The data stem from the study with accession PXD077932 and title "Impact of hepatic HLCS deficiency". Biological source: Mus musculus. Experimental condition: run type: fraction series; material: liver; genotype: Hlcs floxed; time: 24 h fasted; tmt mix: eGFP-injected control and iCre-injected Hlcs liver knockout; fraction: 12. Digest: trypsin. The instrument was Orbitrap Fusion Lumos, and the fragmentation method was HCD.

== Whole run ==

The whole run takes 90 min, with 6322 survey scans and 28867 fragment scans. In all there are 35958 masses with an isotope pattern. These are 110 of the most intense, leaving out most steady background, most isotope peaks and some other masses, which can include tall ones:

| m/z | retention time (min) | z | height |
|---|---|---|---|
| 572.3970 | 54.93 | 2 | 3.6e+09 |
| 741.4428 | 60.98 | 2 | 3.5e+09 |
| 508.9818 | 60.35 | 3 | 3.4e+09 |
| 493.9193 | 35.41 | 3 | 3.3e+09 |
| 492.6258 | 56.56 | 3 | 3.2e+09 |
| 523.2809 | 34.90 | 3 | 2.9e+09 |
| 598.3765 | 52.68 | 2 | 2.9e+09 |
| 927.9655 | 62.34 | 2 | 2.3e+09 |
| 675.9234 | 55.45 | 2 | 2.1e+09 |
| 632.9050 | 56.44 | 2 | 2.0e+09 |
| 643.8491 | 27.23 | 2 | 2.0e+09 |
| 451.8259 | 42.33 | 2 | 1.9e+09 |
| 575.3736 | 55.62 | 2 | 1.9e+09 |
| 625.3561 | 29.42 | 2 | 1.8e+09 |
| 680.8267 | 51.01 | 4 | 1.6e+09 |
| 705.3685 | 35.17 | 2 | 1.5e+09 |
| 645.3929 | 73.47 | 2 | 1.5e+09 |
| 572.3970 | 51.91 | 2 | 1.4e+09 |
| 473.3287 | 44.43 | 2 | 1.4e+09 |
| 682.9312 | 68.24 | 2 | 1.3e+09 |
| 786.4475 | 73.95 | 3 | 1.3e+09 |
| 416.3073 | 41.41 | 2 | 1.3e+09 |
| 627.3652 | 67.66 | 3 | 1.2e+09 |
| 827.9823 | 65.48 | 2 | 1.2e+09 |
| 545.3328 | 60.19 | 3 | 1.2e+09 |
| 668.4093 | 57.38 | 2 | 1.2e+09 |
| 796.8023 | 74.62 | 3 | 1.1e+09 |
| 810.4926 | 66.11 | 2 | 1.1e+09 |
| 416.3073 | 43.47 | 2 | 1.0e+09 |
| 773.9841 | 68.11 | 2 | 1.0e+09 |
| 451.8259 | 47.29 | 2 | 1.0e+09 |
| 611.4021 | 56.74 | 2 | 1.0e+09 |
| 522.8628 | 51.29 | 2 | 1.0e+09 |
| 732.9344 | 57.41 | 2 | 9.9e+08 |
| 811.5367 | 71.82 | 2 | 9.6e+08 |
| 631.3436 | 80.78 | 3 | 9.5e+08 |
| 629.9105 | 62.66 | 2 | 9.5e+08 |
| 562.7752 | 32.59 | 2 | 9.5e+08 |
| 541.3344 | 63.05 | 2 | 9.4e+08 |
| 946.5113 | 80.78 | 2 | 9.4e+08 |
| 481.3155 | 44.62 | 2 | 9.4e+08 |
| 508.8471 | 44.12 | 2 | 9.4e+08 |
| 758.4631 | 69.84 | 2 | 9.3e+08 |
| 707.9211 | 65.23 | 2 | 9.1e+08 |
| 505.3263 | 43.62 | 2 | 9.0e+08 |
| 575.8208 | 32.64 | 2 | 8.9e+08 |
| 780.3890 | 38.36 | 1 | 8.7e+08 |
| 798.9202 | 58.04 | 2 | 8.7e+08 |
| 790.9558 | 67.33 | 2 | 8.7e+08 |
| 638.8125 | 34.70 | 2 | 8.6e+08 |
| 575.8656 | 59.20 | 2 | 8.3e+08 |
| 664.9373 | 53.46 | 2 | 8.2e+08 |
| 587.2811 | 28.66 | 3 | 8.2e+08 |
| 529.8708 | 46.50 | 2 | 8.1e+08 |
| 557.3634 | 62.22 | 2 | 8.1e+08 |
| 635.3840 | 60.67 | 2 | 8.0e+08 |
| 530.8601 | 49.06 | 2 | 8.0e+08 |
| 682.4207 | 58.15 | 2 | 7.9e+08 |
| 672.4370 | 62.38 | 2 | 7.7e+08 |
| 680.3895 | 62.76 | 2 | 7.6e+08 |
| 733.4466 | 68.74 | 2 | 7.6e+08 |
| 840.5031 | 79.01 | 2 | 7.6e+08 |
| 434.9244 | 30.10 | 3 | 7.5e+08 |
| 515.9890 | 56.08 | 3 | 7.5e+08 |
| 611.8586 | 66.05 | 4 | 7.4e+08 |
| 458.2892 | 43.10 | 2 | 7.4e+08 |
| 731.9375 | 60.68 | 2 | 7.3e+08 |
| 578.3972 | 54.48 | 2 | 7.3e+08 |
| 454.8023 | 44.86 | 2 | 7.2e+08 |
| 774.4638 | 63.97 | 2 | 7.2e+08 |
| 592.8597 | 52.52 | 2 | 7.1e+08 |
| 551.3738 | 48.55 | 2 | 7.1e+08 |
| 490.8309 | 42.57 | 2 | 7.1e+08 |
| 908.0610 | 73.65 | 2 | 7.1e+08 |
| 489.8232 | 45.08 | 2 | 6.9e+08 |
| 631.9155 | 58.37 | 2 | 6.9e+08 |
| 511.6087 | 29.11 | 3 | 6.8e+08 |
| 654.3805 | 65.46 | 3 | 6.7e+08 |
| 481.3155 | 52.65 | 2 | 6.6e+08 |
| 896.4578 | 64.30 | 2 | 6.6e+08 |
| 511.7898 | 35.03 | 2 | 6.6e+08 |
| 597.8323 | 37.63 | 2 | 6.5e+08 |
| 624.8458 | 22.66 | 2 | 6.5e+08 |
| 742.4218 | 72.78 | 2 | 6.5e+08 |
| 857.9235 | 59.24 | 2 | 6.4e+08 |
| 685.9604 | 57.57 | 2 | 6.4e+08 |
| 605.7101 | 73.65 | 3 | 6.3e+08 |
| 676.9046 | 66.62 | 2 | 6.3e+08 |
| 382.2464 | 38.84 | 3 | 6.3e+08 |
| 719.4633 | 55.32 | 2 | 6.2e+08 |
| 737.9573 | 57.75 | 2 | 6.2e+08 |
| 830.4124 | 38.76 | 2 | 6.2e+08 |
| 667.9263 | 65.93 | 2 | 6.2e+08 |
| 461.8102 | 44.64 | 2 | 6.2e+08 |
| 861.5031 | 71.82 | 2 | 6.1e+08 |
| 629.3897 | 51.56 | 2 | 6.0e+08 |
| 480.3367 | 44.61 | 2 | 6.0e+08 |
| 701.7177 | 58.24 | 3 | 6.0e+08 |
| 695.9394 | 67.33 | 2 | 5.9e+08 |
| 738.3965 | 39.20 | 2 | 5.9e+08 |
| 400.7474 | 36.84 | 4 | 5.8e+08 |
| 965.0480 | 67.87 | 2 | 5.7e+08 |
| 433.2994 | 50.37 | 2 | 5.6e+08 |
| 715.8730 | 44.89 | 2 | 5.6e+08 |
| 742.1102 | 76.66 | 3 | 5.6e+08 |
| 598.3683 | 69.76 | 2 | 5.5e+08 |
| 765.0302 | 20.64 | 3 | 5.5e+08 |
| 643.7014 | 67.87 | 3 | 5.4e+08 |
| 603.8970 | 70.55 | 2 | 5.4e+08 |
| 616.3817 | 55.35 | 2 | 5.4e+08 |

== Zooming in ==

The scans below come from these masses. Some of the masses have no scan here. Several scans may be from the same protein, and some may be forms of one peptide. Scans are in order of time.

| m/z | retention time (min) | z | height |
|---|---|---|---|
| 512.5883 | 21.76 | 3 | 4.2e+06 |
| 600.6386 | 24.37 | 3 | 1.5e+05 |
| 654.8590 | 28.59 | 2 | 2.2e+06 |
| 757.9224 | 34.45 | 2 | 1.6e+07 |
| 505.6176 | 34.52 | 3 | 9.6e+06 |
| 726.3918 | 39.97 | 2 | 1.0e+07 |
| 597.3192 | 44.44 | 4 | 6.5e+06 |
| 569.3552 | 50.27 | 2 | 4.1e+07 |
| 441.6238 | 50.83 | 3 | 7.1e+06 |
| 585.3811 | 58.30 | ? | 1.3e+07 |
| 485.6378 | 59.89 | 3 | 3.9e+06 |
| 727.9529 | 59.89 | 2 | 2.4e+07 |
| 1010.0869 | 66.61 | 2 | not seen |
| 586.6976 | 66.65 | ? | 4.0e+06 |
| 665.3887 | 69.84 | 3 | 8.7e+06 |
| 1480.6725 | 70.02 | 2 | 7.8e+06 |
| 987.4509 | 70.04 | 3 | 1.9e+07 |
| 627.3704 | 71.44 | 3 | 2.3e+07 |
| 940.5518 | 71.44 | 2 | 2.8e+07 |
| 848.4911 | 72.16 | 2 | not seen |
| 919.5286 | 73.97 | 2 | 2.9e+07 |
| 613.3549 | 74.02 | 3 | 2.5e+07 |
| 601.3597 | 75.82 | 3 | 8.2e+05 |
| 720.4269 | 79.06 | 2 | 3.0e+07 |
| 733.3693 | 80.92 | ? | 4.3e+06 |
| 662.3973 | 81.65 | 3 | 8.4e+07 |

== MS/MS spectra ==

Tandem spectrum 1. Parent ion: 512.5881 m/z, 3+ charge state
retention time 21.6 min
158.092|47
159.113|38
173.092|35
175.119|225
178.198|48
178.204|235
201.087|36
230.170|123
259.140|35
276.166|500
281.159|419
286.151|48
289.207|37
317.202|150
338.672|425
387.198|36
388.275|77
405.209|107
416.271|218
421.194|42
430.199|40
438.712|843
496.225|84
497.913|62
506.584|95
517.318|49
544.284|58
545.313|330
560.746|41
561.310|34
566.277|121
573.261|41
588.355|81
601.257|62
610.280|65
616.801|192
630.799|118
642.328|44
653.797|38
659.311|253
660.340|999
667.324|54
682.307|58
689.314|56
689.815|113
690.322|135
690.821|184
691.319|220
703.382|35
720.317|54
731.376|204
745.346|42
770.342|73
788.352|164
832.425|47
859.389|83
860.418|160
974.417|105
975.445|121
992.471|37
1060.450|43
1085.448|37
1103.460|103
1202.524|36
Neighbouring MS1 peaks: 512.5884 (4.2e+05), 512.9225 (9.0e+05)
Peak labels:
- 158.092: y1-NH3
- 173.092: internal AE-CO
- 175.119: y1
- 201.087: internal AE
- 230.170: tag ion
- 259.140: y2-NH3
- 276.166: y2
- 281.159: y4^2
- 286.151: internal RE
- 289.207: a1
- 317.202: b1
- 338.672: y5^2
- 387.198: y3-H2O
- 388.275: a2
- 405.209: y3
- 416.271: b2
- 430.199: y7-NH3^2
- 438.712: y7^2
- 496.225: y8^2
- 506.584: prec-H2O^3
- 517.318: a3
- 544.284: y4-NH3
- 545.313: b3
- 560.746: y9^2
- 561.310: y4
- 566.277: b8^2
- 610.280: y10^2
- 630.799: b9^2
- 642.328: b4-H2O
- 659.311: y5-NH3
- 660.340: b4
- 703.382: a5
- 731.376: b5
- 788.352: y6-NH3
- 832.425: a6
- 859.389: y7-NH3
- 860.418: b6
- 974.417: y8-NH3
- 975.445: b7
- 1103.460: y9-NH3
- 1202.524: y10-NH3
Rank 1: [TMT6plex]-SVEDAEDRETR
Chance of being right: 0.99

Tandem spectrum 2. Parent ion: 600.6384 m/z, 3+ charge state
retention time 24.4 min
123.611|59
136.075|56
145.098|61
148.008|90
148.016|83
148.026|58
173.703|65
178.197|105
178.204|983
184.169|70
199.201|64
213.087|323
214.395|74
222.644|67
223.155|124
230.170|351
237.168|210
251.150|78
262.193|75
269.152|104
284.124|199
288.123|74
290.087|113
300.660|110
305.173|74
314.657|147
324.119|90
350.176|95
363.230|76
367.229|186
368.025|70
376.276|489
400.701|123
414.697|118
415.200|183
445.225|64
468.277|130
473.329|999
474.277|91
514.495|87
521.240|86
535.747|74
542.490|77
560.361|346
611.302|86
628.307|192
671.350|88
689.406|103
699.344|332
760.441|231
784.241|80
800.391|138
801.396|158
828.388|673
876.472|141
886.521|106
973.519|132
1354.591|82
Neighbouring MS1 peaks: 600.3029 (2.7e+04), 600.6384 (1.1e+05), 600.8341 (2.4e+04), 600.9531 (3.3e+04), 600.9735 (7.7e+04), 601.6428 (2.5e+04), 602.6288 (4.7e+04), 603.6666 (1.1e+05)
Peak labels:
- 213.087: internal PD
- 230.170: tag ion
- 237.168: y2^2
- 284.124: internal PDA
- 314.657: b3^2
- 350.176: b4^2
- 367.229: b1
- 376.276: y1
- 414.697: b5^2
- 468.277: b2
- 473.329: y2
- 560.361: y3
- 628.307: b3
- 671.350: a4
- 689.406: y4
- 699.344: b4
- 760.441: y5
- 800.391: a5
- 828.388: b5
Rank 1: [TMT6plex]-HTC[Carbamidomethyl]AEPDAESPK[TMT6plex]
Chance of being right: 0.99

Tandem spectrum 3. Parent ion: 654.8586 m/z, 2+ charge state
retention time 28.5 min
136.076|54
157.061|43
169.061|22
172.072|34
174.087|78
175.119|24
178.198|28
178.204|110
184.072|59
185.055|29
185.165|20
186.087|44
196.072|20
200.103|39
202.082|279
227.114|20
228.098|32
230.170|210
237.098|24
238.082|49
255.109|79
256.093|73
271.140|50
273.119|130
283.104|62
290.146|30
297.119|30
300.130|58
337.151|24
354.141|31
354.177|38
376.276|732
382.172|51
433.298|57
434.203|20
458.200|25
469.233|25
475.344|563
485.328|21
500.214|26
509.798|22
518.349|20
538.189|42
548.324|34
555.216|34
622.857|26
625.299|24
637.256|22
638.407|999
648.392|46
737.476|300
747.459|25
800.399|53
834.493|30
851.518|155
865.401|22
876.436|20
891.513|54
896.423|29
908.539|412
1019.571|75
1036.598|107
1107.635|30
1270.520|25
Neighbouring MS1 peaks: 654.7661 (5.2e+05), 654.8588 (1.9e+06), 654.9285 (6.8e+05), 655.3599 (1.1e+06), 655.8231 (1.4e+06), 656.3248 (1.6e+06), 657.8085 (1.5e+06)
Peak labels:
- 136.076: immonium Y
- 172.072: internal GN
- 174.087: a2
- 184.072: b2-H2O
- 185.055: b2-NH3
- 186.087: internal QG
- 200.103: internal AQ
- 202.082: b2
- 230.170: tag ion
- 255.109: b3-H2O
- 256.093: b3-NH3
- 271.140: internal GNV
- 273.119: b3
- 300.130: internal QGN
- 376.276: y1
- 434.203: internal GNVY
- 458.200: b5
- 475.344: y2
- 555.216: b6-NH3
- 638.407: y3
- 737.476: y4
- 834.493: y5-NH3
- 851.518: y5
- 891.513: y6-NH3
- 908.539: y6
- 1019.571: y7-NH3
- 1036.598: y7
- 1107.635: y8
Rank 1: NSAQGNVYVK[TMT6plex]
Chance of being right: 0.99

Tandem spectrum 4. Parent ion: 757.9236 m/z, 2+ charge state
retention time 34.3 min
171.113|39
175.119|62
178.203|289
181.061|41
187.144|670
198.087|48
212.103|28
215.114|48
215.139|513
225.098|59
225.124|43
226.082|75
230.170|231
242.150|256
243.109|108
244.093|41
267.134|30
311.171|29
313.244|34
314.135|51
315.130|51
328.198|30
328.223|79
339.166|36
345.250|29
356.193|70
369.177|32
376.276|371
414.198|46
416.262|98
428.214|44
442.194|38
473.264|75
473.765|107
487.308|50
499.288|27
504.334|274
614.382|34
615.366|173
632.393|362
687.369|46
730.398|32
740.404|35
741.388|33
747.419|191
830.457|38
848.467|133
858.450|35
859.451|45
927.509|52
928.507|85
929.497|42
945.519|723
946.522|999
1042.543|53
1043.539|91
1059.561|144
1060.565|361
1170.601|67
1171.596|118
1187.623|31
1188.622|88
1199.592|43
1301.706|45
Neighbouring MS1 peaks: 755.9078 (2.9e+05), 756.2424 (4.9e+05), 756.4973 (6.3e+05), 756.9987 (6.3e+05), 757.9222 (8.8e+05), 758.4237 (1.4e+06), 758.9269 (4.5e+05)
Peak labels:
- 187.144: a2
- 212.103: internal NP
- 215.114: internal QN-CO
- 215.139: b2
- 230.170: tag ion
- 242.150: internal IQ
- 243.109: internal QN
- 244.093: internal DQ
- 314.135: internal PTD
- 328.223: b3
- 356.193: internal IQN
- 376.276: y1
- 442.194: internal PTDQ
- 473.264: y6^2
- 487.308: y2-NH3
- 504.334: y2
- 614.382: y3-H2O
- 615.366: y3-NH3
- 632.393: y3
- 730.398: y4-NH3
- 747.419: y4
- 830.457: y5-H2O
- 848.467: y5
- 927.509: y6-H2O
- 945.519: y6
- 1042.543: y7-NH3
- 1059.561: y7
- 1170.601: y8-NH3
- 1187.623: y8
Rank 1: TIIQNPTDQQK[TMT6plex]
Chance of being right: 0.99

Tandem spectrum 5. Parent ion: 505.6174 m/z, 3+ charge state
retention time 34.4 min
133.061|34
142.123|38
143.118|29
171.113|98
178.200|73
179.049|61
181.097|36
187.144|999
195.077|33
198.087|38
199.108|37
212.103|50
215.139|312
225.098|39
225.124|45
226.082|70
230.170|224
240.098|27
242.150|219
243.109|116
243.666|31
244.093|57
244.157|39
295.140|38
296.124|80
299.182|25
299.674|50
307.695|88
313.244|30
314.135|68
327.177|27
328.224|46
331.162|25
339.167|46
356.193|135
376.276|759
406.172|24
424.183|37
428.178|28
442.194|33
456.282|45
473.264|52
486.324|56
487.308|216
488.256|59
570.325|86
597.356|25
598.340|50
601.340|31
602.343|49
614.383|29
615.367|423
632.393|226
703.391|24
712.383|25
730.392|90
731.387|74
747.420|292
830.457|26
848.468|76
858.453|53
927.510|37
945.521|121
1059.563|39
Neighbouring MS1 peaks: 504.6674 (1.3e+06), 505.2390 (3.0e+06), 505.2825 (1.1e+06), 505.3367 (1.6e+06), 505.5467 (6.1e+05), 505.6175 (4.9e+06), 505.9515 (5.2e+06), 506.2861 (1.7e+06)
The same neutral mass as scan 4, at another charge and at about the same time. The peaks in common include that scan's b3, y1, y3, y4, y5, y6, y6^2 and y7.
Peak labels:
- 171.113: internal PT-CO
- 181.097: internal PT-H2O
- 187.144: a2
- 199.108: internal PT
- 212.103: internal NP
- 215.139: b2
- 230.170: tag ion
- 242.150: internal IQ
- 243.109: internal QN
- 244.093: internal DQ
- 244.157: y2-NH3^2
- 296.124: internal PTD-H2O
- 314.135: internal PTD
- 328.224: b3
- 356.193: internal IQN
- 376.276: y1
- 428.178: internal NPTD
- 442.194: internal PTDQ
- 456.282: b4
- 473.264: y6^2
- 486.324: y2-H2O
- 487.308: y2-NH3
- 570.325: b5
- 614.383: y3-H2O
- 615.367: y3-NH3
- 632.393: y3
- 730.392: y4-NH3
- 747.420: y4
- 830.457: y5-H2O
- 848.468: y5
- 927.510: y6-H2O
- 945.521: y6
- 1059.563: y7
Rank 1: TIIQNPTDQQK[TMT6plex]
Chance of being right: 0.99

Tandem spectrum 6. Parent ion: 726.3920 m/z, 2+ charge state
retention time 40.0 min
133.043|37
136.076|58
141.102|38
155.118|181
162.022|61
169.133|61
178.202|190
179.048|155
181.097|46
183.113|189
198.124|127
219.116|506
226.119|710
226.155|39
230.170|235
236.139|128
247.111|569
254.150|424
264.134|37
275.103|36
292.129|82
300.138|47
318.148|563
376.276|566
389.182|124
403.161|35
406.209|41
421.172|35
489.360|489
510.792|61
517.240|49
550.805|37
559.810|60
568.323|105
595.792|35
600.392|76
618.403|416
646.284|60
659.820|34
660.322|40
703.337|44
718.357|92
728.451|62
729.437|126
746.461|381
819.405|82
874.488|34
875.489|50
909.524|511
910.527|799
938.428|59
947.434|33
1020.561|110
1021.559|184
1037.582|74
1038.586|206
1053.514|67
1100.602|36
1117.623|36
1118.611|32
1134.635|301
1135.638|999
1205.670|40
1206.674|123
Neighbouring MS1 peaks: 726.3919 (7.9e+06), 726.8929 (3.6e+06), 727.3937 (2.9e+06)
Peak labels:
- 136.076: immonium Y
- 183.113: b2-CH4SO
- 198.124: internal PQ-CO
- 219.116: a2
- 226.119: internal PQ
- 230.170: tag ion
- 247.111: b2
- 254.150: b3-CH4SO
- 264.134: internal QY-CO
- 292.129: internal QY
- 300.138: b3-H2O
- 318.148: b3
- 376.276: y1
- 389.182: internal PQY
- 403.161: internal YQE-H2O
- 421.172: internal YQE
- 489.360: y2
- 517.240: internal PQYQ
- 600.392: y3-H2O
- 618.403: y3
- 646.284: internal PQYQE
- 728.451: y4-H2O
- 729.437: y4-NH3
- 746.461: y4
- 909.524: y5
- 1020.561: y6-NH3
- 1037.582: y6
- 1134.635: y7
- 1205.670: y8
Rank 1: M[Oxidation]VAPQYQELK[TMT6plex]
Chance of being right: 0.99

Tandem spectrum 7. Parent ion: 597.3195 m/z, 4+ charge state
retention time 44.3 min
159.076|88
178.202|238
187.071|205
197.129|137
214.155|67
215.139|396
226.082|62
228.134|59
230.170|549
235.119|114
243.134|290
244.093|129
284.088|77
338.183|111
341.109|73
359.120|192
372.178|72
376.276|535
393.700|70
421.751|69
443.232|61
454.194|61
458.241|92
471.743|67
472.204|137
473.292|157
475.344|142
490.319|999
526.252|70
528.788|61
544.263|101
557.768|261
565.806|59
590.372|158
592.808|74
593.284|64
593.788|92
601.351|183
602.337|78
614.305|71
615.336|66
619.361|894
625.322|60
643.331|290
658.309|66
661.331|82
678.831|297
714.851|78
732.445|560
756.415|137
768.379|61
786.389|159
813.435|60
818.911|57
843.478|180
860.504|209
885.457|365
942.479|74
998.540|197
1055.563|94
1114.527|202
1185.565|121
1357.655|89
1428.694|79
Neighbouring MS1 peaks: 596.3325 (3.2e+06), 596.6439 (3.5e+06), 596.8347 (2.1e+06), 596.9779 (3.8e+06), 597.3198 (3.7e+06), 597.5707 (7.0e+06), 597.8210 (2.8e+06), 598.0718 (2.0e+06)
Peak labels:
- 159.076: internal GE-CO
- 187.071: internal GE
- 215.139: a2
- 226.082: internal EN-H2O
- 228.134: internal VQ
- 230.170: tag ion
- 235.119: internal PH
- 243.134: b2
- 244.093: internal EN
- 359.120: internal GEGD
- 372.178: internal PHH
- 376.276: y1
- 393.700: b7^2
- 421.751: y5-H2O^2
- 443.232: b8^2
- 473.292: y2-NH3
- 490.319: y2
- 544.263: internal PHHTA
- 592.808: b11^2
- 601.351: y3-H2O
- 602.337: y3-NH3
- 614.305: b5
- 619.361: y3
- 643.331: internal PHHTAV
- 678.831: b13^2
- 732.445: y4
- 768.379: b7-H2O
- 786.389: b7
- 818.911: b16-H2O^2
- 843.478: y5-NH3
- 860.504: y5
- 885.457: b8
- 998.540: b9
- 1055.563: b10
Rank 1: IEPHHTAVLGEGDAVQLENK[TMT6plex]
Chance of being right: 0.99

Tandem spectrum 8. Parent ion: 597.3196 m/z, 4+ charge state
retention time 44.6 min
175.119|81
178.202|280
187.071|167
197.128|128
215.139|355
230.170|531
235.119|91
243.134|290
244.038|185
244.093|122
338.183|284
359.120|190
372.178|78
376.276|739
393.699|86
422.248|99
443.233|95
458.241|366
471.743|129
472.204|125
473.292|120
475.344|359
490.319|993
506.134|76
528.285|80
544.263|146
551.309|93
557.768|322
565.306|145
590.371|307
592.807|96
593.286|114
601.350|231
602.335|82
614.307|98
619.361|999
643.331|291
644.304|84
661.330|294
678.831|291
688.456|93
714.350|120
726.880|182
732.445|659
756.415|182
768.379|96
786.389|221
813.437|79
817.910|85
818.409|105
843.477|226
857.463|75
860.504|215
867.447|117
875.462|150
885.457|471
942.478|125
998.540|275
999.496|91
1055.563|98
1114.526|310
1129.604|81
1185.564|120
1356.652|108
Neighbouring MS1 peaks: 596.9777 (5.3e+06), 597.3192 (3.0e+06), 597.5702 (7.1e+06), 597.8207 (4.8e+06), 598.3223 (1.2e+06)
The same precursor as scan 7 and at about the same time. Recurring here: that scan's b10, b11^2, b13^2, y1, y2, y3, y4 and y5.
Peak labels:
- 187.071: internal GE
- 215.139: a2
- 230.170: tag ion
- 235.119: internal PH
- 243.134: b2
- 244.093: internal EN
- 359.120: internal GEGD
- 372.178: internal PHH
- 376.276: y1
- 393.699: b7^2
- 443.233: b8^2
- 473.292: y2-NH3
- 490.319: y2
- 528.285: b10^2
- 544.263: internal PHHTA
- 592.807: b11^2
- 601.350: y3-H2O
- 602.335: y3-NH3
- 614.307: b5
- 619.361: y3
- 643.331: internal PHHTAV
- 678.831: b13^2
- 714.350: b14^2
- 732.445: y4
- 768.379: b7-H2O
- 786.389: b7
- 843.477: y5-NH3
- 857.463: a8
- 860.504: y5
- 867.447: b8-H2O
- 885.457: b8
- 998.540: b9
- 1055.563: b10
- 1356.652: b13
Rank 1: IEPHHTAVLGEGDAVQLENK[TMT6plex]
Chance of being right: 0.99

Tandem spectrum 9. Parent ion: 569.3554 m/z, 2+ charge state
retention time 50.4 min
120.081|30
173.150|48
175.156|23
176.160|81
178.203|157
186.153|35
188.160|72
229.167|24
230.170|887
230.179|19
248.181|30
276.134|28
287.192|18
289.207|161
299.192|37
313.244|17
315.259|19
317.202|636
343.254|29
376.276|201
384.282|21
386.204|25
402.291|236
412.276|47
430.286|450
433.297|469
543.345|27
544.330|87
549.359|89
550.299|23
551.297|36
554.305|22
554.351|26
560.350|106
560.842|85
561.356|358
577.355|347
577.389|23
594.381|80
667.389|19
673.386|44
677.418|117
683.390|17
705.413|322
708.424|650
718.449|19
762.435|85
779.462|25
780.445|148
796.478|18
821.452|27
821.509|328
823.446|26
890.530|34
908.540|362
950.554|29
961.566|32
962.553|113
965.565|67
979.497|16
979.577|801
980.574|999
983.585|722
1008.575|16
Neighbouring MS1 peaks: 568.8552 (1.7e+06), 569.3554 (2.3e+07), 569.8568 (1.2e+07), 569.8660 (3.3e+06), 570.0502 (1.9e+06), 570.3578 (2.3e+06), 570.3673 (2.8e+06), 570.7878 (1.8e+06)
Peak labels: -
Rank 1: no peptide assigned

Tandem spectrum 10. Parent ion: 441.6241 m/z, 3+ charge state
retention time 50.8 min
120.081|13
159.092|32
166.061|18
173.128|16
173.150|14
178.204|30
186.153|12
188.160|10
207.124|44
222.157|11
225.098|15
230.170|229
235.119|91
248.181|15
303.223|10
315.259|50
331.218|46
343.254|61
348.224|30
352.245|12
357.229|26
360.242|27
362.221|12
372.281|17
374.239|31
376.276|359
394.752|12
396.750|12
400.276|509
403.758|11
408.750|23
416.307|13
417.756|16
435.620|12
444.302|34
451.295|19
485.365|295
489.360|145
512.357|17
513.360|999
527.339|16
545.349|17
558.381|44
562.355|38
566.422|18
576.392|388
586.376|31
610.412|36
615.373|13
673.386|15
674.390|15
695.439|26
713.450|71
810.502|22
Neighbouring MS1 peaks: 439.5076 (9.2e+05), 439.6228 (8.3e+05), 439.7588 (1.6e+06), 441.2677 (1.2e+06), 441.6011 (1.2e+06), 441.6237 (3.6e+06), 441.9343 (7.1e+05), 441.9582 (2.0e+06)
Peak labels:
- 207.124: internal PH-CO
- 225.098: internal HS
- 230.170: tag ion
- 235.119: internal PH
- 315.259: a1
- 343.254: b1
- 348.224: y4-H2O^2
- 357.229: y4^2
- 372.281: a2
- 374.239: b5^2
- 376.276: y1
- 396.750: y5-H2O^2
- 400.276: b2
- 408.750: b6-H2O^2
- 417.756: b6^2
- 435.620: prec-H2O^3
- 485.365: a3
- 489.360: y2
- 513.360: b3
- 558.381: y3-H2O
- 576.392: y3
- 610.412: b4
- 695.439: y4-H2O
- 713.450: y4
- 810.502: y5
Rank 1: [TMT6plex]-IGLPHSIK[TMT6plex]
Chance of being right: 0.99

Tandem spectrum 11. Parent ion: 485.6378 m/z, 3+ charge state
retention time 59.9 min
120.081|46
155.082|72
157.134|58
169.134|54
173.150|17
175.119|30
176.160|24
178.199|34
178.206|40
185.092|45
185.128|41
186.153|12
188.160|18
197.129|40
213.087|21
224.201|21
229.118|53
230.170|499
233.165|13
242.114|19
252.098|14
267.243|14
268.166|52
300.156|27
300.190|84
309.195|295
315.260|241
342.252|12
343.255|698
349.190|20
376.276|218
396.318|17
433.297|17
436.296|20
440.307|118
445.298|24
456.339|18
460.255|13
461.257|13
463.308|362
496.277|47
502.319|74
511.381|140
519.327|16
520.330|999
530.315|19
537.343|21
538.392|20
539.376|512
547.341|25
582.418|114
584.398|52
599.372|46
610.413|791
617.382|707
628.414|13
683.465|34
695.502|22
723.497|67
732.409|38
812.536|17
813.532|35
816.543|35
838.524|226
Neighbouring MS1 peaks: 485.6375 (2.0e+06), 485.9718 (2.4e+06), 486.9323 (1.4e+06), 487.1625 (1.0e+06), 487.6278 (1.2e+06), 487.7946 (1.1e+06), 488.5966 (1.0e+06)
Peak labels:
- 155.082: internal PG
- 157.134: internal AL-CO
- 169.134: internal PV-CO
- 185.092: internal DP-CO
- 185.128: internal AL
- 197.129: internal PV
- 213.087: internal DP
- 229.118: internal LD
- 230.170: tag ion
- 242.114: internal PGS
- 268.166: internal PVA
- 300.156: internal ALD
- 300.190: y4-H2O^2
- 309.195: y4^2
- 315.260: a1
- 343.255: b1
- 376.276: y1
- 440.307: b2
- 445.298: y2-H2O
- 463.308: y2
- 496.277: internal PVALD
- 502.319: y3-H2O
- 511.381: a3
- 520.330: y3
- 539.376: b3
- 582.418: a4
- 599.372: y4-H2O
- 610.413: b4
- 617.382: y4
- 695.502: a5
- 723.497: b5
- 732.409: y5
- 838.524: b6
Rank 1: [TMT6plex]-LPVALDPGSK[TMT6plex]
Chance of being right: 0.99

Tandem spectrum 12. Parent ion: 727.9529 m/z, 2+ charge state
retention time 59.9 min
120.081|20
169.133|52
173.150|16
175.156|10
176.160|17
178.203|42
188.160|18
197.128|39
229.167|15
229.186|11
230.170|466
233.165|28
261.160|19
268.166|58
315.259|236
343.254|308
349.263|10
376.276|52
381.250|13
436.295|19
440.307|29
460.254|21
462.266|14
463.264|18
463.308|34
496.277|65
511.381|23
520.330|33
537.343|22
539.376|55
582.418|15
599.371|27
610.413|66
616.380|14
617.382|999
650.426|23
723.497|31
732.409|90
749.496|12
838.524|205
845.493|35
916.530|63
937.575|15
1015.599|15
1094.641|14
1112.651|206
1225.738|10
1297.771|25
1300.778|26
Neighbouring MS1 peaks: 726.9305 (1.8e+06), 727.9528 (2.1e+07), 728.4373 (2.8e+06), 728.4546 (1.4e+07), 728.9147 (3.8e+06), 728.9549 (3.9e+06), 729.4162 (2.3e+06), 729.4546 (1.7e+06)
Same neutral mass as scan 11, in a different charge state and at about the same time. Shared peaks include that scan's b4, b5, b6, y1, y2, y3, y4 and y5.
Peak labels:
- 169.133: internal PV-CO
- 197.128: internal PV
- 230.170: tag ion
- 268.166: internal PVA
- 315.259: a1
- 343.254: b1
- 376.276: y1
- 381.250: internal PVAL
- 440.307: b2
- 463.308: y2
- 496.277: internal PVALD
- 511.381: a3
- 520.330: y3
- 539.376: b3
- 582.418: a4
- 599.371: y4-H2O
- 610.413: b4
- 617.382: y4
- 723.497: b5
- 732.409: y5
- 838.524: b6
- 845.493: y6
- 916.530: y7
- 1015.599: y8
- 1094.641: y9-H2O
- 1112.651: y9
Rank 1: [TMT6plex]-LPVALDPGSK[TMT6plex]
Chance of being right: 0.99

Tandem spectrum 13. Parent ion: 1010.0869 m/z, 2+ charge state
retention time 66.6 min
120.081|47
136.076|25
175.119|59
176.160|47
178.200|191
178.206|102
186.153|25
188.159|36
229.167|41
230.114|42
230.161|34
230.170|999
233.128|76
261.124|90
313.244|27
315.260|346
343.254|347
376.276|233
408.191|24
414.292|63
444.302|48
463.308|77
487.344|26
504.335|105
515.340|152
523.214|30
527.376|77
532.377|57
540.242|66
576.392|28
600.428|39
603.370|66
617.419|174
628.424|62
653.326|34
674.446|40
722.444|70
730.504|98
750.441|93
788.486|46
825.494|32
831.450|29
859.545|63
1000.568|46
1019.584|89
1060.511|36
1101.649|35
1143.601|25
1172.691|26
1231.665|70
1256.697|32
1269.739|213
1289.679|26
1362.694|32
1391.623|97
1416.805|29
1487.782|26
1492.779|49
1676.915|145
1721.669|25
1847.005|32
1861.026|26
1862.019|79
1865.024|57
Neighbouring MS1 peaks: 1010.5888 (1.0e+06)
Peak labels:
- 120.081: immonium F
- 136.076: immonium Y
- 230.170: tag ion
- 315.260: a1
- 343.254: b1
- 376.276: y1
- 408.191: internal PYF
- 504.335: y2
- 540.242: internal PANQE
- 603.370: b3
- 617.419: y3
- 653.326: internal PANQEI
- 722.444: a4
- 730.504: y4
- 750.441: b4
- 859.545: y5
- 1101.649: y7
- 1143.601: b8-NH3
- 1172.691: y8
- 1269.739: y9
- 1289.679: b9
- 1416.805: y10
- 1676.915: y12
Rank 1: [TMT6plex]-IPYFPANQEILQK[TMT6plex]
Chance of being right: 0.99

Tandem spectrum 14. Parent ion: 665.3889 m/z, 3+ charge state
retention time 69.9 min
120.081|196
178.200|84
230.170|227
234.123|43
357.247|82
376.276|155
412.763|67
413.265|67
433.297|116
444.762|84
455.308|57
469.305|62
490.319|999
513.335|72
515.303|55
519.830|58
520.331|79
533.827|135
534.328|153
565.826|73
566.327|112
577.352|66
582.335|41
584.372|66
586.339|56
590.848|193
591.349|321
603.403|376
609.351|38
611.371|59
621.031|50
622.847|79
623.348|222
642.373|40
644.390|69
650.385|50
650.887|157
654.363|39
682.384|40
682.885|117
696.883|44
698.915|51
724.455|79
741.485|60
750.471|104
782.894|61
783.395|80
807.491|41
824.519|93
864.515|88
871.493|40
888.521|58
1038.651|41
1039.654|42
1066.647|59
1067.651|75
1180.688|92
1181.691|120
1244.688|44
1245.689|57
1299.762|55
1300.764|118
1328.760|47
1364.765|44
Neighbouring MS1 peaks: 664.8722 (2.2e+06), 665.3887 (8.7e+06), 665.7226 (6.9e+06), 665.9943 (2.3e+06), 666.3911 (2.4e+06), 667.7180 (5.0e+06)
Peak labels:
- 120.081: immonium F
- 230.170: tag ion
- 376.276: y1
- 433.297: y2
- 444.762: b5^2
- 490.319: y3
- 565.826: b7^2
- 603.403: y4
- 611.371: b3-NH3
- 622.847: b8^2
- 724.455: b4-NH3
- 741.485: b4
- 750.471: y5
- 824.519: b5-CH4SO
- 864.515: y6
- 871.493: b5-NH3
- 888.521: b5
- 1066.647: b7-CH4SO
- 1067.651: b7-CH4SO 13C
- 1180.688: b8-CH4SO
- 1181.691: b8-CH4SO 13C
- 1244.688: b8
- 1245.689: b8 13C
Rank 1: [TMT6plex]-RELLM[Oxidation]LENFIGGK[TMT6plex]
Chance of being right: 0.99

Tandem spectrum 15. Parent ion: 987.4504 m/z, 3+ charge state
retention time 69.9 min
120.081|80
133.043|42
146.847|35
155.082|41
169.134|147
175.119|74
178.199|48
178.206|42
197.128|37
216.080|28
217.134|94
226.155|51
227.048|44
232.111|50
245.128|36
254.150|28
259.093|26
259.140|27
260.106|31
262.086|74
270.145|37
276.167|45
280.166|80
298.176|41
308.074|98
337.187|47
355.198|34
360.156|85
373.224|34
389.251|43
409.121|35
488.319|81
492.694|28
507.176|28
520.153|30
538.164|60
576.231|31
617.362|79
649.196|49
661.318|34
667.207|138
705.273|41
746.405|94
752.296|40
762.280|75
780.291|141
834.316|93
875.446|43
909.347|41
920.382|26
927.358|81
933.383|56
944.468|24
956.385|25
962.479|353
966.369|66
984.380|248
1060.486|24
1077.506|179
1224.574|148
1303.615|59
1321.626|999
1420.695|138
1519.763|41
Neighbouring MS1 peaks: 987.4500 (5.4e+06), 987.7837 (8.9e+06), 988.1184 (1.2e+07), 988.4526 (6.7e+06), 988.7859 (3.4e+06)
Peak labels:
- 120.081: immonium F
- 133.043: a1
- 155.082: internal GP
- 169.134: internal PV-CO
- 175.119: y1
- 197.128: internal PV
- 217.134: internal PF-CO
- 232.111: internal C[Carbamidomethyl]V-CO
- 245.128: internal PF
- 254.150: internal GPV
- 259.093: internal EE
- 259.140: y2-NH3
- 260.106: internal C[Carbamidomethyl]V
- 262.086: internal TC[Carbamidomethyl]
- 276.167: y2
- 280.166: internal PVT-H2O
- 298.176: internal PVT
- 308.074: b2
- 355.198: internal GPVT
- 360.156: internal PFD
- 389.251: y3
- 409.121: b3
- 488.319: y4
- 507.176: internal M[Oxidation]TEE
- 520.153: b4-H2O
- 538.164: b4
- 576.231: internal PFDSE
- 617.362: y5
- 649.196: b5-H2O
- 661.318: y11^2
- 667.207: b5
- 705.273: internal PFDSEE
- 746.405: y6
- 752.296: a6
- 762.280: b6-H2O
- 780.291: b6
- 875.446: y7
- 909.347: b7-H2O
- 920.382: b8-CH4SO
- 927.358: b7
- 944.468: y8-H2O
- 956.385: a8
- 962.479: y8
- 966.369: b8-H2O
- 984.380: b8
- 1060.486: y9-NH3
- 1077.506: y9
- 1224.574: y10
- 1303.615: y11-H2O
- 1321.626: y11
- 1420.695: y12
- 1519.763: y13
Rank 1: C[Carbamidomethyl]M[Oxidation]TEEIFGPVTC[Carbamidomethyl]VVPFDSEEEVITR
Chance of being right: 0.99

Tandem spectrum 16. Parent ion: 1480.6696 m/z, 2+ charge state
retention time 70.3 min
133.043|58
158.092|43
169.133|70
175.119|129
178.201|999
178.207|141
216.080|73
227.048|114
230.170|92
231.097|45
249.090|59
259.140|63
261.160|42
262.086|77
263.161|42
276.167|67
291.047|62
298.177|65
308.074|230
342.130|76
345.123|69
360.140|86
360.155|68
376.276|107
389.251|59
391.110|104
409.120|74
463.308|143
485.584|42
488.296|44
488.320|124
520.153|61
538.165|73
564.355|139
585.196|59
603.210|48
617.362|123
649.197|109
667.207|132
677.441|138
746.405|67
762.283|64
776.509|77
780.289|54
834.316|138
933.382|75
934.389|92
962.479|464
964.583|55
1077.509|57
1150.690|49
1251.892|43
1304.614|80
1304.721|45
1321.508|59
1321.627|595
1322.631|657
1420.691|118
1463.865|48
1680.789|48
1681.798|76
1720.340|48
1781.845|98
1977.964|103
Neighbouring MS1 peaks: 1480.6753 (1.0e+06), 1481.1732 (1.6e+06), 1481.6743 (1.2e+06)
The same neutral mass as scan 15, at another charge and at about the same time. Recurring here: scan 15's y3, y4, y5, y6, y8, y9, y11 and y12.
Peak labels:
- 133.043: a1
- 158.092: y1-NH3
- 175.119: y1
- 259.140: y2-NH3
- 276.167: y2
- 298.177: internal PVT
- 308.074: b2
- 342.130: internal TEE-H2O
- 345.123: b3-CH4SO
- 360.140: internal TEE
- 360.155: internal PFD
- 389.251: y3
- 391.110: b3-H2O
- 409.120: b3
- 488.320: y4
- 520.153: b4-H2O
- 538.165: b4
- 603.210: b5-CH4SO
- 617.362: y5
- 649.197: b5-H2O
- 667.207: b5
- 746.405: y6
- 762.283: b6-H2O
- 780.289: b6
- 962.479: y8
- 1077.509: y9
- 1321.627: y11
- 1322.631: y11 13C
- 1420.691: y12
Rank 1: C[Carbamidomethyl]M[Oxidation]TEEIFGPVTC[Carbamidomethyl]VVPFDSEEEVITR
Chance of being right: 0.99

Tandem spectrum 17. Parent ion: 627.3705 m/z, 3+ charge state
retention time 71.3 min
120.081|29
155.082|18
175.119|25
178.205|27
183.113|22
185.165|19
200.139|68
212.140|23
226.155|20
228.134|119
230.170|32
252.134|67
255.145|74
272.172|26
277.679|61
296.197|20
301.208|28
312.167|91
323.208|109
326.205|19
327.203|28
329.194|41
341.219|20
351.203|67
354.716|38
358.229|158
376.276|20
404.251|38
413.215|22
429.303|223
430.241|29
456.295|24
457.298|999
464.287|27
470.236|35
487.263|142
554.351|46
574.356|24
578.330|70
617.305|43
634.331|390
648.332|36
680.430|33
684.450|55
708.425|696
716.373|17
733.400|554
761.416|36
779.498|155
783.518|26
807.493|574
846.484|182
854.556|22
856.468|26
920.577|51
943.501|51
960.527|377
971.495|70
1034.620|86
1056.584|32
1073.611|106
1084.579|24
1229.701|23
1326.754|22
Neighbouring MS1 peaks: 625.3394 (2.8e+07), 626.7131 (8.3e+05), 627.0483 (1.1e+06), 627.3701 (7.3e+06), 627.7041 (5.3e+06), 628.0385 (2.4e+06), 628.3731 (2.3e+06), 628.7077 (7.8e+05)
Peak labels:
- 120.081: immonium F
- 155.082: internal PG
- 175.119: y1
- 200.139: internal IN-CO
- 228.134: internal IN
- 230.170: tag ion
- 252.134: internal PPG
- 255.145: y2-NH3
- 272.172: y2
- 301.208: b1
- 312.167: y3-NH3
- 327.203: internal VIN
- 329.194: y3
- 341.219: internal INI
- 351.203: internal GVPP
- 358.229: b2
- 413.215: y4-NH3
- 429.303: a3
- 430.241: y4
- 457.298: b3
- 464.287: internal PPGVI
- 470.236: y5-NH3
- 487.263: y5
- 554.351: b4
- 578.330: y11-NH3^2
- 617.305: y6-NH3
- 634.331: y6
- 680.430: a6
- 708.425: b6
- 716.373: y7-NH3
- 733.400: y7
- 779.498: a7
- 807.493: b7
- 846.484: y8
- 920.577: b8
- 943.501: y9-NH3
- 960.527: y9
- 1034.620: b9
- 1056.584: y10-NH3
- 1073.611: y10
- 1229.701: y12
- 1326.754: y13
Rank 1: [TMT6plex]-AGVPPGVINIVFGTGPR
Chance of being right: 0.99

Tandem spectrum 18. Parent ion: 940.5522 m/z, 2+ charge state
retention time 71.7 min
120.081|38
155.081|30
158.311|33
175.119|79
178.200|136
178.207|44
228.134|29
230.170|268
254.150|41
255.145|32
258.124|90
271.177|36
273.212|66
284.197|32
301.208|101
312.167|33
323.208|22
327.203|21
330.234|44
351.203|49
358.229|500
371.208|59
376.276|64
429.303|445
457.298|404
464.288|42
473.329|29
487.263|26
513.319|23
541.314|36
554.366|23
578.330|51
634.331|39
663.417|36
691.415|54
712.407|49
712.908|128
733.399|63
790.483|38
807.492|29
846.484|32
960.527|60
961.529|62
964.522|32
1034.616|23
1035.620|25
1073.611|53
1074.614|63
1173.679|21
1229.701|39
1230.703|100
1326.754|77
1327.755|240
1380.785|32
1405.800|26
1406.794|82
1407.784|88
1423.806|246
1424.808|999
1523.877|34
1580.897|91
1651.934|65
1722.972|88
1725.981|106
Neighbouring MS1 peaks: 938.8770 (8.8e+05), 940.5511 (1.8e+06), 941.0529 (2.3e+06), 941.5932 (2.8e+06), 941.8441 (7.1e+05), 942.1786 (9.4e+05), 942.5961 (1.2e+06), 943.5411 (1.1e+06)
Same neutral mass as scan 17, at another charge and at about the same time. Recurring here: scan 17's y5, y6, y7, y8, y9, y10, y12 and y13.
Peak labels:
- 120.081: immonium F
- 155.081: internal PG
- 175.119: y1
- 228.134: internal IN
- 230.170: tag ion
- 254.150: internal GVP
- 255.145: y2-NH3
- 273.212: a1
- 301.208: b1
- 312.167: y3-NH3
- 327.203: internal VIN
- 330.234: a2
- 351.203: internal GVPP
- 358.229: b2
- 429.303: a3
- 457.298: b3
- 464.288: internal PPGVI
- 487.263: y5
- 578.330: y11-NH3^2
- 634.331: y6
- 712.407: y14^2
- 733.399: y7
- 807.492: b7
- 846.484: y8
- 960.527: y9
- 961.529: y9 13C
- 1034.616: b9
- 1035.620: b9 13C
- 1073.611: y10
- 1074.614: y10 13C
- 1229.701: y12
- 1326.754: y13
- 1405.800: y14-H2O
- 1423.806: y14
Rank 1: [TMT6plex]-AGVPPGVINIVFGTGPR
Chance of being right: 0.99

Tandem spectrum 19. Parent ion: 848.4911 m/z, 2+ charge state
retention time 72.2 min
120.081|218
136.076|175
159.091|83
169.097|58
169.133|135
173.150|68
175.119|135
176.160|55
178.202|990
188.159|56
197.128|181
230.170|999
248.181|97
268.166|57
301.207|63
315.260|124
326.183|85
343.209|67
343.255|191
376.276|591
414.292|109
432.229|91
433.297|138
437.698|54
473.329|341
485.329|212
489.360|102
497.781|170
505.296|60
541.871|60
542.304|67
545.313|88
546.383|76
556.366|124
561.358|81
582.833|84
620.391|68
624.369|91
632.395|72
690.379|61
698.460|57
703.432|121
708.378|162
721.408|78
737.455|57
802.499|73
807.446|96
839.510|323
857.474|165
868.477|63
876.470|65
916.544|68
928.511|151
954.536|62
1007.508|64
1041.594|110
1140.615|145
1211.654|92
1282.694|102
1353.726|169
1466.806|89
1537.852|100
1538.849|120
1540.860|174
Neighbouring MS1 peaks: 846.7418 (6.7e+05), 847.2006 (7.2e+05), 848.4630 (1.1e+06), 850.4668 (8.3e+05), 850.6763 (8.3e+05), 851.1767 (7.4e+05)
Peak labels:
- 159.091: immonium W
- 175.119: y1
- 230.170: tag ion
- 315.260: a1
- 326.183: y3-NH3
- 343.209: y3
- 343.255: b1
- 414.292: b2
- 485.329: b3
- 542.304: y5
- 556.366: b4
- 839.510: y8
- 857.474: b6
- 928.511: b7
- 954.536: y9
- 1041.594: b8
- 1140.615: y10
- 1211.654: y11
- 1282.694: y12
- 1353.726: y13
Rank 1: [TMT6plex]-LAAAWDALIAQPAR
Chance of being right: 0.99

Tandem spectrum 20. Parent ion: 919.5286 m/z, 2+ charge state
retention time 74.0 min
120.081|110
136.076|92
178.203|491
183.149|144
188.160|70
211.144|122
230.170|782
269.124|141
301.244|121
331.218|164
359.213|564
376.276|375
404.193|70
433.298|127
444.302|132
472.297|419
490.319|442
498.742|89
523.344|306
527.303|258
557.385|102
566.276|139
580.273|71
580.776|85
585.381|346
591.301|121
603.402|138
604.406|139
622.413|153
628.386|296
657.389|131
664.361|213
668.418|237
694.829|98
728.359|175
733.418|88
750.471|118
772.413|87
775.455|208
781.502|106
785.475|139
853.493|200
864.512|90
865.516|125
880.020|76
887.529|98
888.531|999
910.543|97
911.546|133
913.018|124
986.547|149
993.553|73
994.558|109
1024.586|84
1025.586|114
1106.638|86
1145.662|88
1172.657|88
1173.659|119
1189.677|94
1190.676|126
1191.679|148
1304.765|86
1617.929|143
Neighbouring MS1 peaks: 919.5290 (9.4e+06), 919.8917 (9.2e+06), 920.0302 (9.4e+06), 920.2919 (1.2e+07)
Relative to scan 14, this peptide measures about 156.10 Da lighter. The peaks in common include scan 14's y1, y2, y3, y4, y5 and y6. Shifted by that mass: that scan's b4 to 585.381 (b3 here).
Peak labels:
- 120.081: immonium F
- 230.170: tag ion
- 331.218: a1
- 359.213: b1
- 376.276: y1
- 433.298: y2
- 444.302: a2
- 472.297: b2
- 490.319: y3
- 557.385: a3
- 585.381: b3
- 603.402: y4
- 668.418: b4-CH4SO
- 750.471: y5
- 781.502: b5-CH4SO
- 864.512: y6
- 887.529: prec-CH4SO^2
- 910.543: b6-CH4SO
- 993.553: y7
- 1024.586: b7-CH4SO
- 1106.638: y8
- 1189.677: y9-CH4SO
- 1190.676: y9-CH4SO 13C
- 1191.679: y9-CH4SO 13C2
Rank 1: [TMT6plex]-ELLM[Oxidation]LENFIGGK[TMT6plex]
Chance of being right: 0.99

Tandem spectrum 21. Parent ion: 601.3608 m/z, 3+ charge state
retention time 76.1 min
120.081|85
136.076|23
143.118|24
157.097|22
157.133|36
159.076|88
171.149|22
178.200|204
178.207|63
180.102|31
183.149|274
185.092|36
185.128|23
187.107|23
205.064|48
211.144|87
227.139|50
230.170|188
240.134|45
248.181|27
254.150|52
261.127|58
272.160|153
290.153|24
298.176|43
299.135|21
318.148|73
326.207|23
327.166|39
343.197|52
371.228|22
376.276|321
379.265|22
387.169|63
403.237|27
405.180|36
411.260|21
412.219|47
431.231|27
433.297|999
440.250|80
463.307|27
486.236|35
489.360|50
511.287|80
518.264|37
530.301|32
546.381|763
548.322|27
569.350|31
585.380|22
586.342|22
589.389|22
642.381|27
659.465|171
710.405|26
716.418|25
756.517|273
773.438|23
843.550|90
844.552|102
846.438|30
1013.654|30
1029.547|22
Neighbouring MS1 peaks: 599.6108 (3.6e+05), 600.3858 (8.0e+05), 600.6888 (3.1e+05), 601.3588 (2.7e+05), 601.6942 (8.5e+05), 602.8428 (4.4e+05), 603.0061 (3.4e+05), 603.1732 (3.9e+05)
Peak labels:
- 157.097: internal SP-CO
- 157.133: internal AL-CO
- 159.076: b2
- 183.149: internal PI-CO
- 185.092: internal SP
- 185.128: internal AL
- 187.107: internal SV
- 205.064: internal M[Oxidation]G
- 211.144: internal PI
- 230.170: tag ion
- 254.150: b3-H2O
- 261.127: internal IM[Oxidation]
- 272.160: b3
- 298.176: internal LSP
- 318.148: internal IM[Oxidation]G
- 343.197: b4
- 371.228: internal LASV
- 376.276: y1
- 405.180: internal M[Oxidation]GLS
- 411.260: internal LSPI
- 412.219: b5-H2O
- 431.231: internal IM[Oxidation]GL
- 433.297: y2
- 511.287: b6-H2O
- 546.381: y3
- 642.381: b7
- 659.465: y4
- 756.517: y5
- 843.550: y6
- 846.438: b9
- 1013.654: y8
Rank 1: SALASVIM[Oxidation]GLSPILGK[TMT6plex]
Chance of being right: 0.99

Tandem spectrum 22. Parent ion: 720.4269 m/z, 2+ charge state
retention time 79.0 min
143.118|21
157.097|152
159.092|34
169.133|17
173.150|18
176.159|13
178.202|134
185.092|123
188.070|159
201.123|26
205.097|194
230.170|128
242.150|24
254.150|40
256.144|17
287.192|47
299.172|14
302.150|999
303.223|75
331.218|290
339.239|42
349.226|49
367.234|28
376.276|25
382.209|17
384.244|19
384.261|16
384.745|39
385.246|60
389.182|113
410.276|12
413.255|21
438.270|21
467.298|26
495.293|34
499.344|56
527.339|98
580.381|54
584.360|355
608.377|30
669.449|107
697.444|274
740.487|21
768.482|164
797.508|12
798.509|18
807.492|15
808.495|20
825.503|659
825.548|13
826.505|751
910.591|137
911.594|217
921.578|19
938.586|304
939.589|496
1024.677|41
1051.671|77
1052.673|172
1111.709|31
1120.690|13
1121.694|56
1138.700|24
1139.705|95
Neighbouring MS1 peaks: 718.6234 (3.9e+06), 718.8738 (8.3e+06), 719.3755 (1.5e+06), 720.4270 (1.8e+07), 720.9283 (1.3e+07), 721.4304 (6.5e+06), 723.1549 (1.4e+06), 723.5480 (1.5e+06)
Peak labels:
- 157.097: internal VG
- 159.092: immonium W
- 185.092: internal SP
- 201.123: internal IS
- 205.097: y1
- 230.170: tag ion
- 242.150: internal GIA
- 254.150: internal PVG
- 299.172: internal GIAG
- 302.150: y2
- 303.223: a1
- 331.218: b1
- 367.234: internal PVGI
- 389.182: y3
- 438.270: internal PVGIA
- 495.293: internal PVGIAG
- 499.344: a3
- 527.339: b3
- 584.360: b4
- 669.449: a5
- 697.444: b5
- 740.487: a6
- 768.482: b6
- 797.508: a7
- 807.492: b7-H2O
- 825.503: b7
- 910.591: a8
- 938.586: b8
- 1051.671: b9
- 1120.690: b10-H2O
- 1138.700: b10
Rank 1: [TMT6plex]-TPVGIAGLISPW
Chance of being right: 0.99

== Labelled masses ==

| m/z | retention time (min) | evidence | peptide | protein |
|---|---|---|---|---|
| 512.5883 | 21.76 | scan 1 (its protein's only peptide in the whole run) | [TMT6plex]-SVEDAEDRETR | Sppl2a (rests on one peptide) |
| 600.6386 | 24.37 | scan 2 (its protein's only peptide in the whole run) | [TMT6plex]-HTC[Carbamidomethyl]AEPDAESPK[TMT6plex] | Inpp5b (rests on one peptide) |
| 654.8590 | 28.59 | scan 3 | NSAQGNVYVK[TMT6plex] | Rbm39 |
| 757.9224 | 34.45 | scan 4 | TIIQNPTDQQK[TMT6plex] | Pa2g4 |
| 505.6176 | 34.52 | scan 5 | TIIQNPTDQQK[TMT6plex] | Pa2g4 |
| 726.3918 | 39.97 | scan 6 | M[Oxidation]VAPQYQELK[TMT6plex] | Pir |
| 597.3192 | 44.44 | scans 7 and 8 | IEPHHTAVLGEGDAVQLENK[TMT6plex] | Pir |
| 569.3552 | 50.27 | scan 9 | not assigned | - |
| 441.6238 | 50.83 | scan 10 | [TMT6plex]-IGLPHSIK[TMT6plex] | Rbm39 |
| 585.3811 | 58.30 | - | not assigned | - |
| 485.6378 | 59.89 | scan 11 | [TMT6plex]-LPVALDPGSK[TMT6plex] | Rpn1 |
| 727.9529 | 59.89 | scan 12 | [TMT6plex]-LPVALDPGSK[TMT6plex] | Rpn1 |
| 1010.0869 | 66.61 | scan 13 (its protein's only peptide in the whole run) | [TMT6plex]-IPYFPANQEILQK[TMT6plex] | Adss1 (rests on one peptide) |
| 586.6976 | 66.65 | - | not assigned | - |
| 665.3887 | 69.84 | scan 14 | [TMT6plex]-RELLM[Oxidation]LENFIGGK[TMT6plex] | Aldh8a1 |
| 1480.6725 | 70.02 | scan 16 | C[Carbamidomethyl]M[Oxidation]TEEIFGPVTC[Carbamidomethyl]VVPFDSEEEVITR | Aldh8a1 |
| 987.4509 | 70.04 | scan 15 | C[Carbamidomethyl]M[Oxidation]TEEIFGPVTC[Carbamidomethyl]VVPFDSEEEVITR | Aldh8a1 |
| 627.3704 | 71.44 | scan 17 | [TMT6plex]-AGVPPGVINIVFGTGPR | Aldh8a1 |
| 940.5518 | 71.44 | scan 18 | [TMT6plex]-AGVPPGVINIVFGTGPR | Aldh8a1 |
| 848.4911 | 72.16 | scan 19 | [TMT6plex]-LAAAWDALIAQPAR | Adpgk |
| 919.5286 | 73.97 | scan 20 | [TMT6plex]-ELLM[Oxidation]LENFIGGK[TMT6plex] | Aldh8a1 |
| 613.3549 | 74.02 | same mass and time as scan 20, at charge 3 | [TMT6plex]-ELLM[Oxidation]LENFIGGK[TMT6plex] | Aldh8a1 |
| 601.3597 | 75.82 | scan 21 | SALASVIM[Oxidation]GLSPILGK[TMT6plex] | Ppp2r1a |
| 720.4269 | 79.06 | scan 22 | [TMT6plex]-TPVGIAGLISPW | Aldh8a1 |
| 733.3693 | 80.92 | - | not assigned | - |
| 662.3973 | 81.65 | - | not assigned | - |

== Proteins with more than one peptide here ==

- Scans 3 and 10: 2 peptides of RNA-binding protein 39 (Rbm39, Q8VH51). These scans cover residues 112-119 and 468-477 of its 530 residues.
- Scans 6, 7 and 8: 2 peptides of Pirin (Pir, Q9D711). These scans cover residues 126-135 and 212-231 of its 290 residues.
- Scans 14, 15, 16, 17, 18, 20 and 22: 5 peptides of 2-aminomuconic semialdehyde dehydrogenase (Aldh8a1, Q8BH00). These scans cover residues 5-17, 143-154, 197-213 and 387-411 of its 487 residues.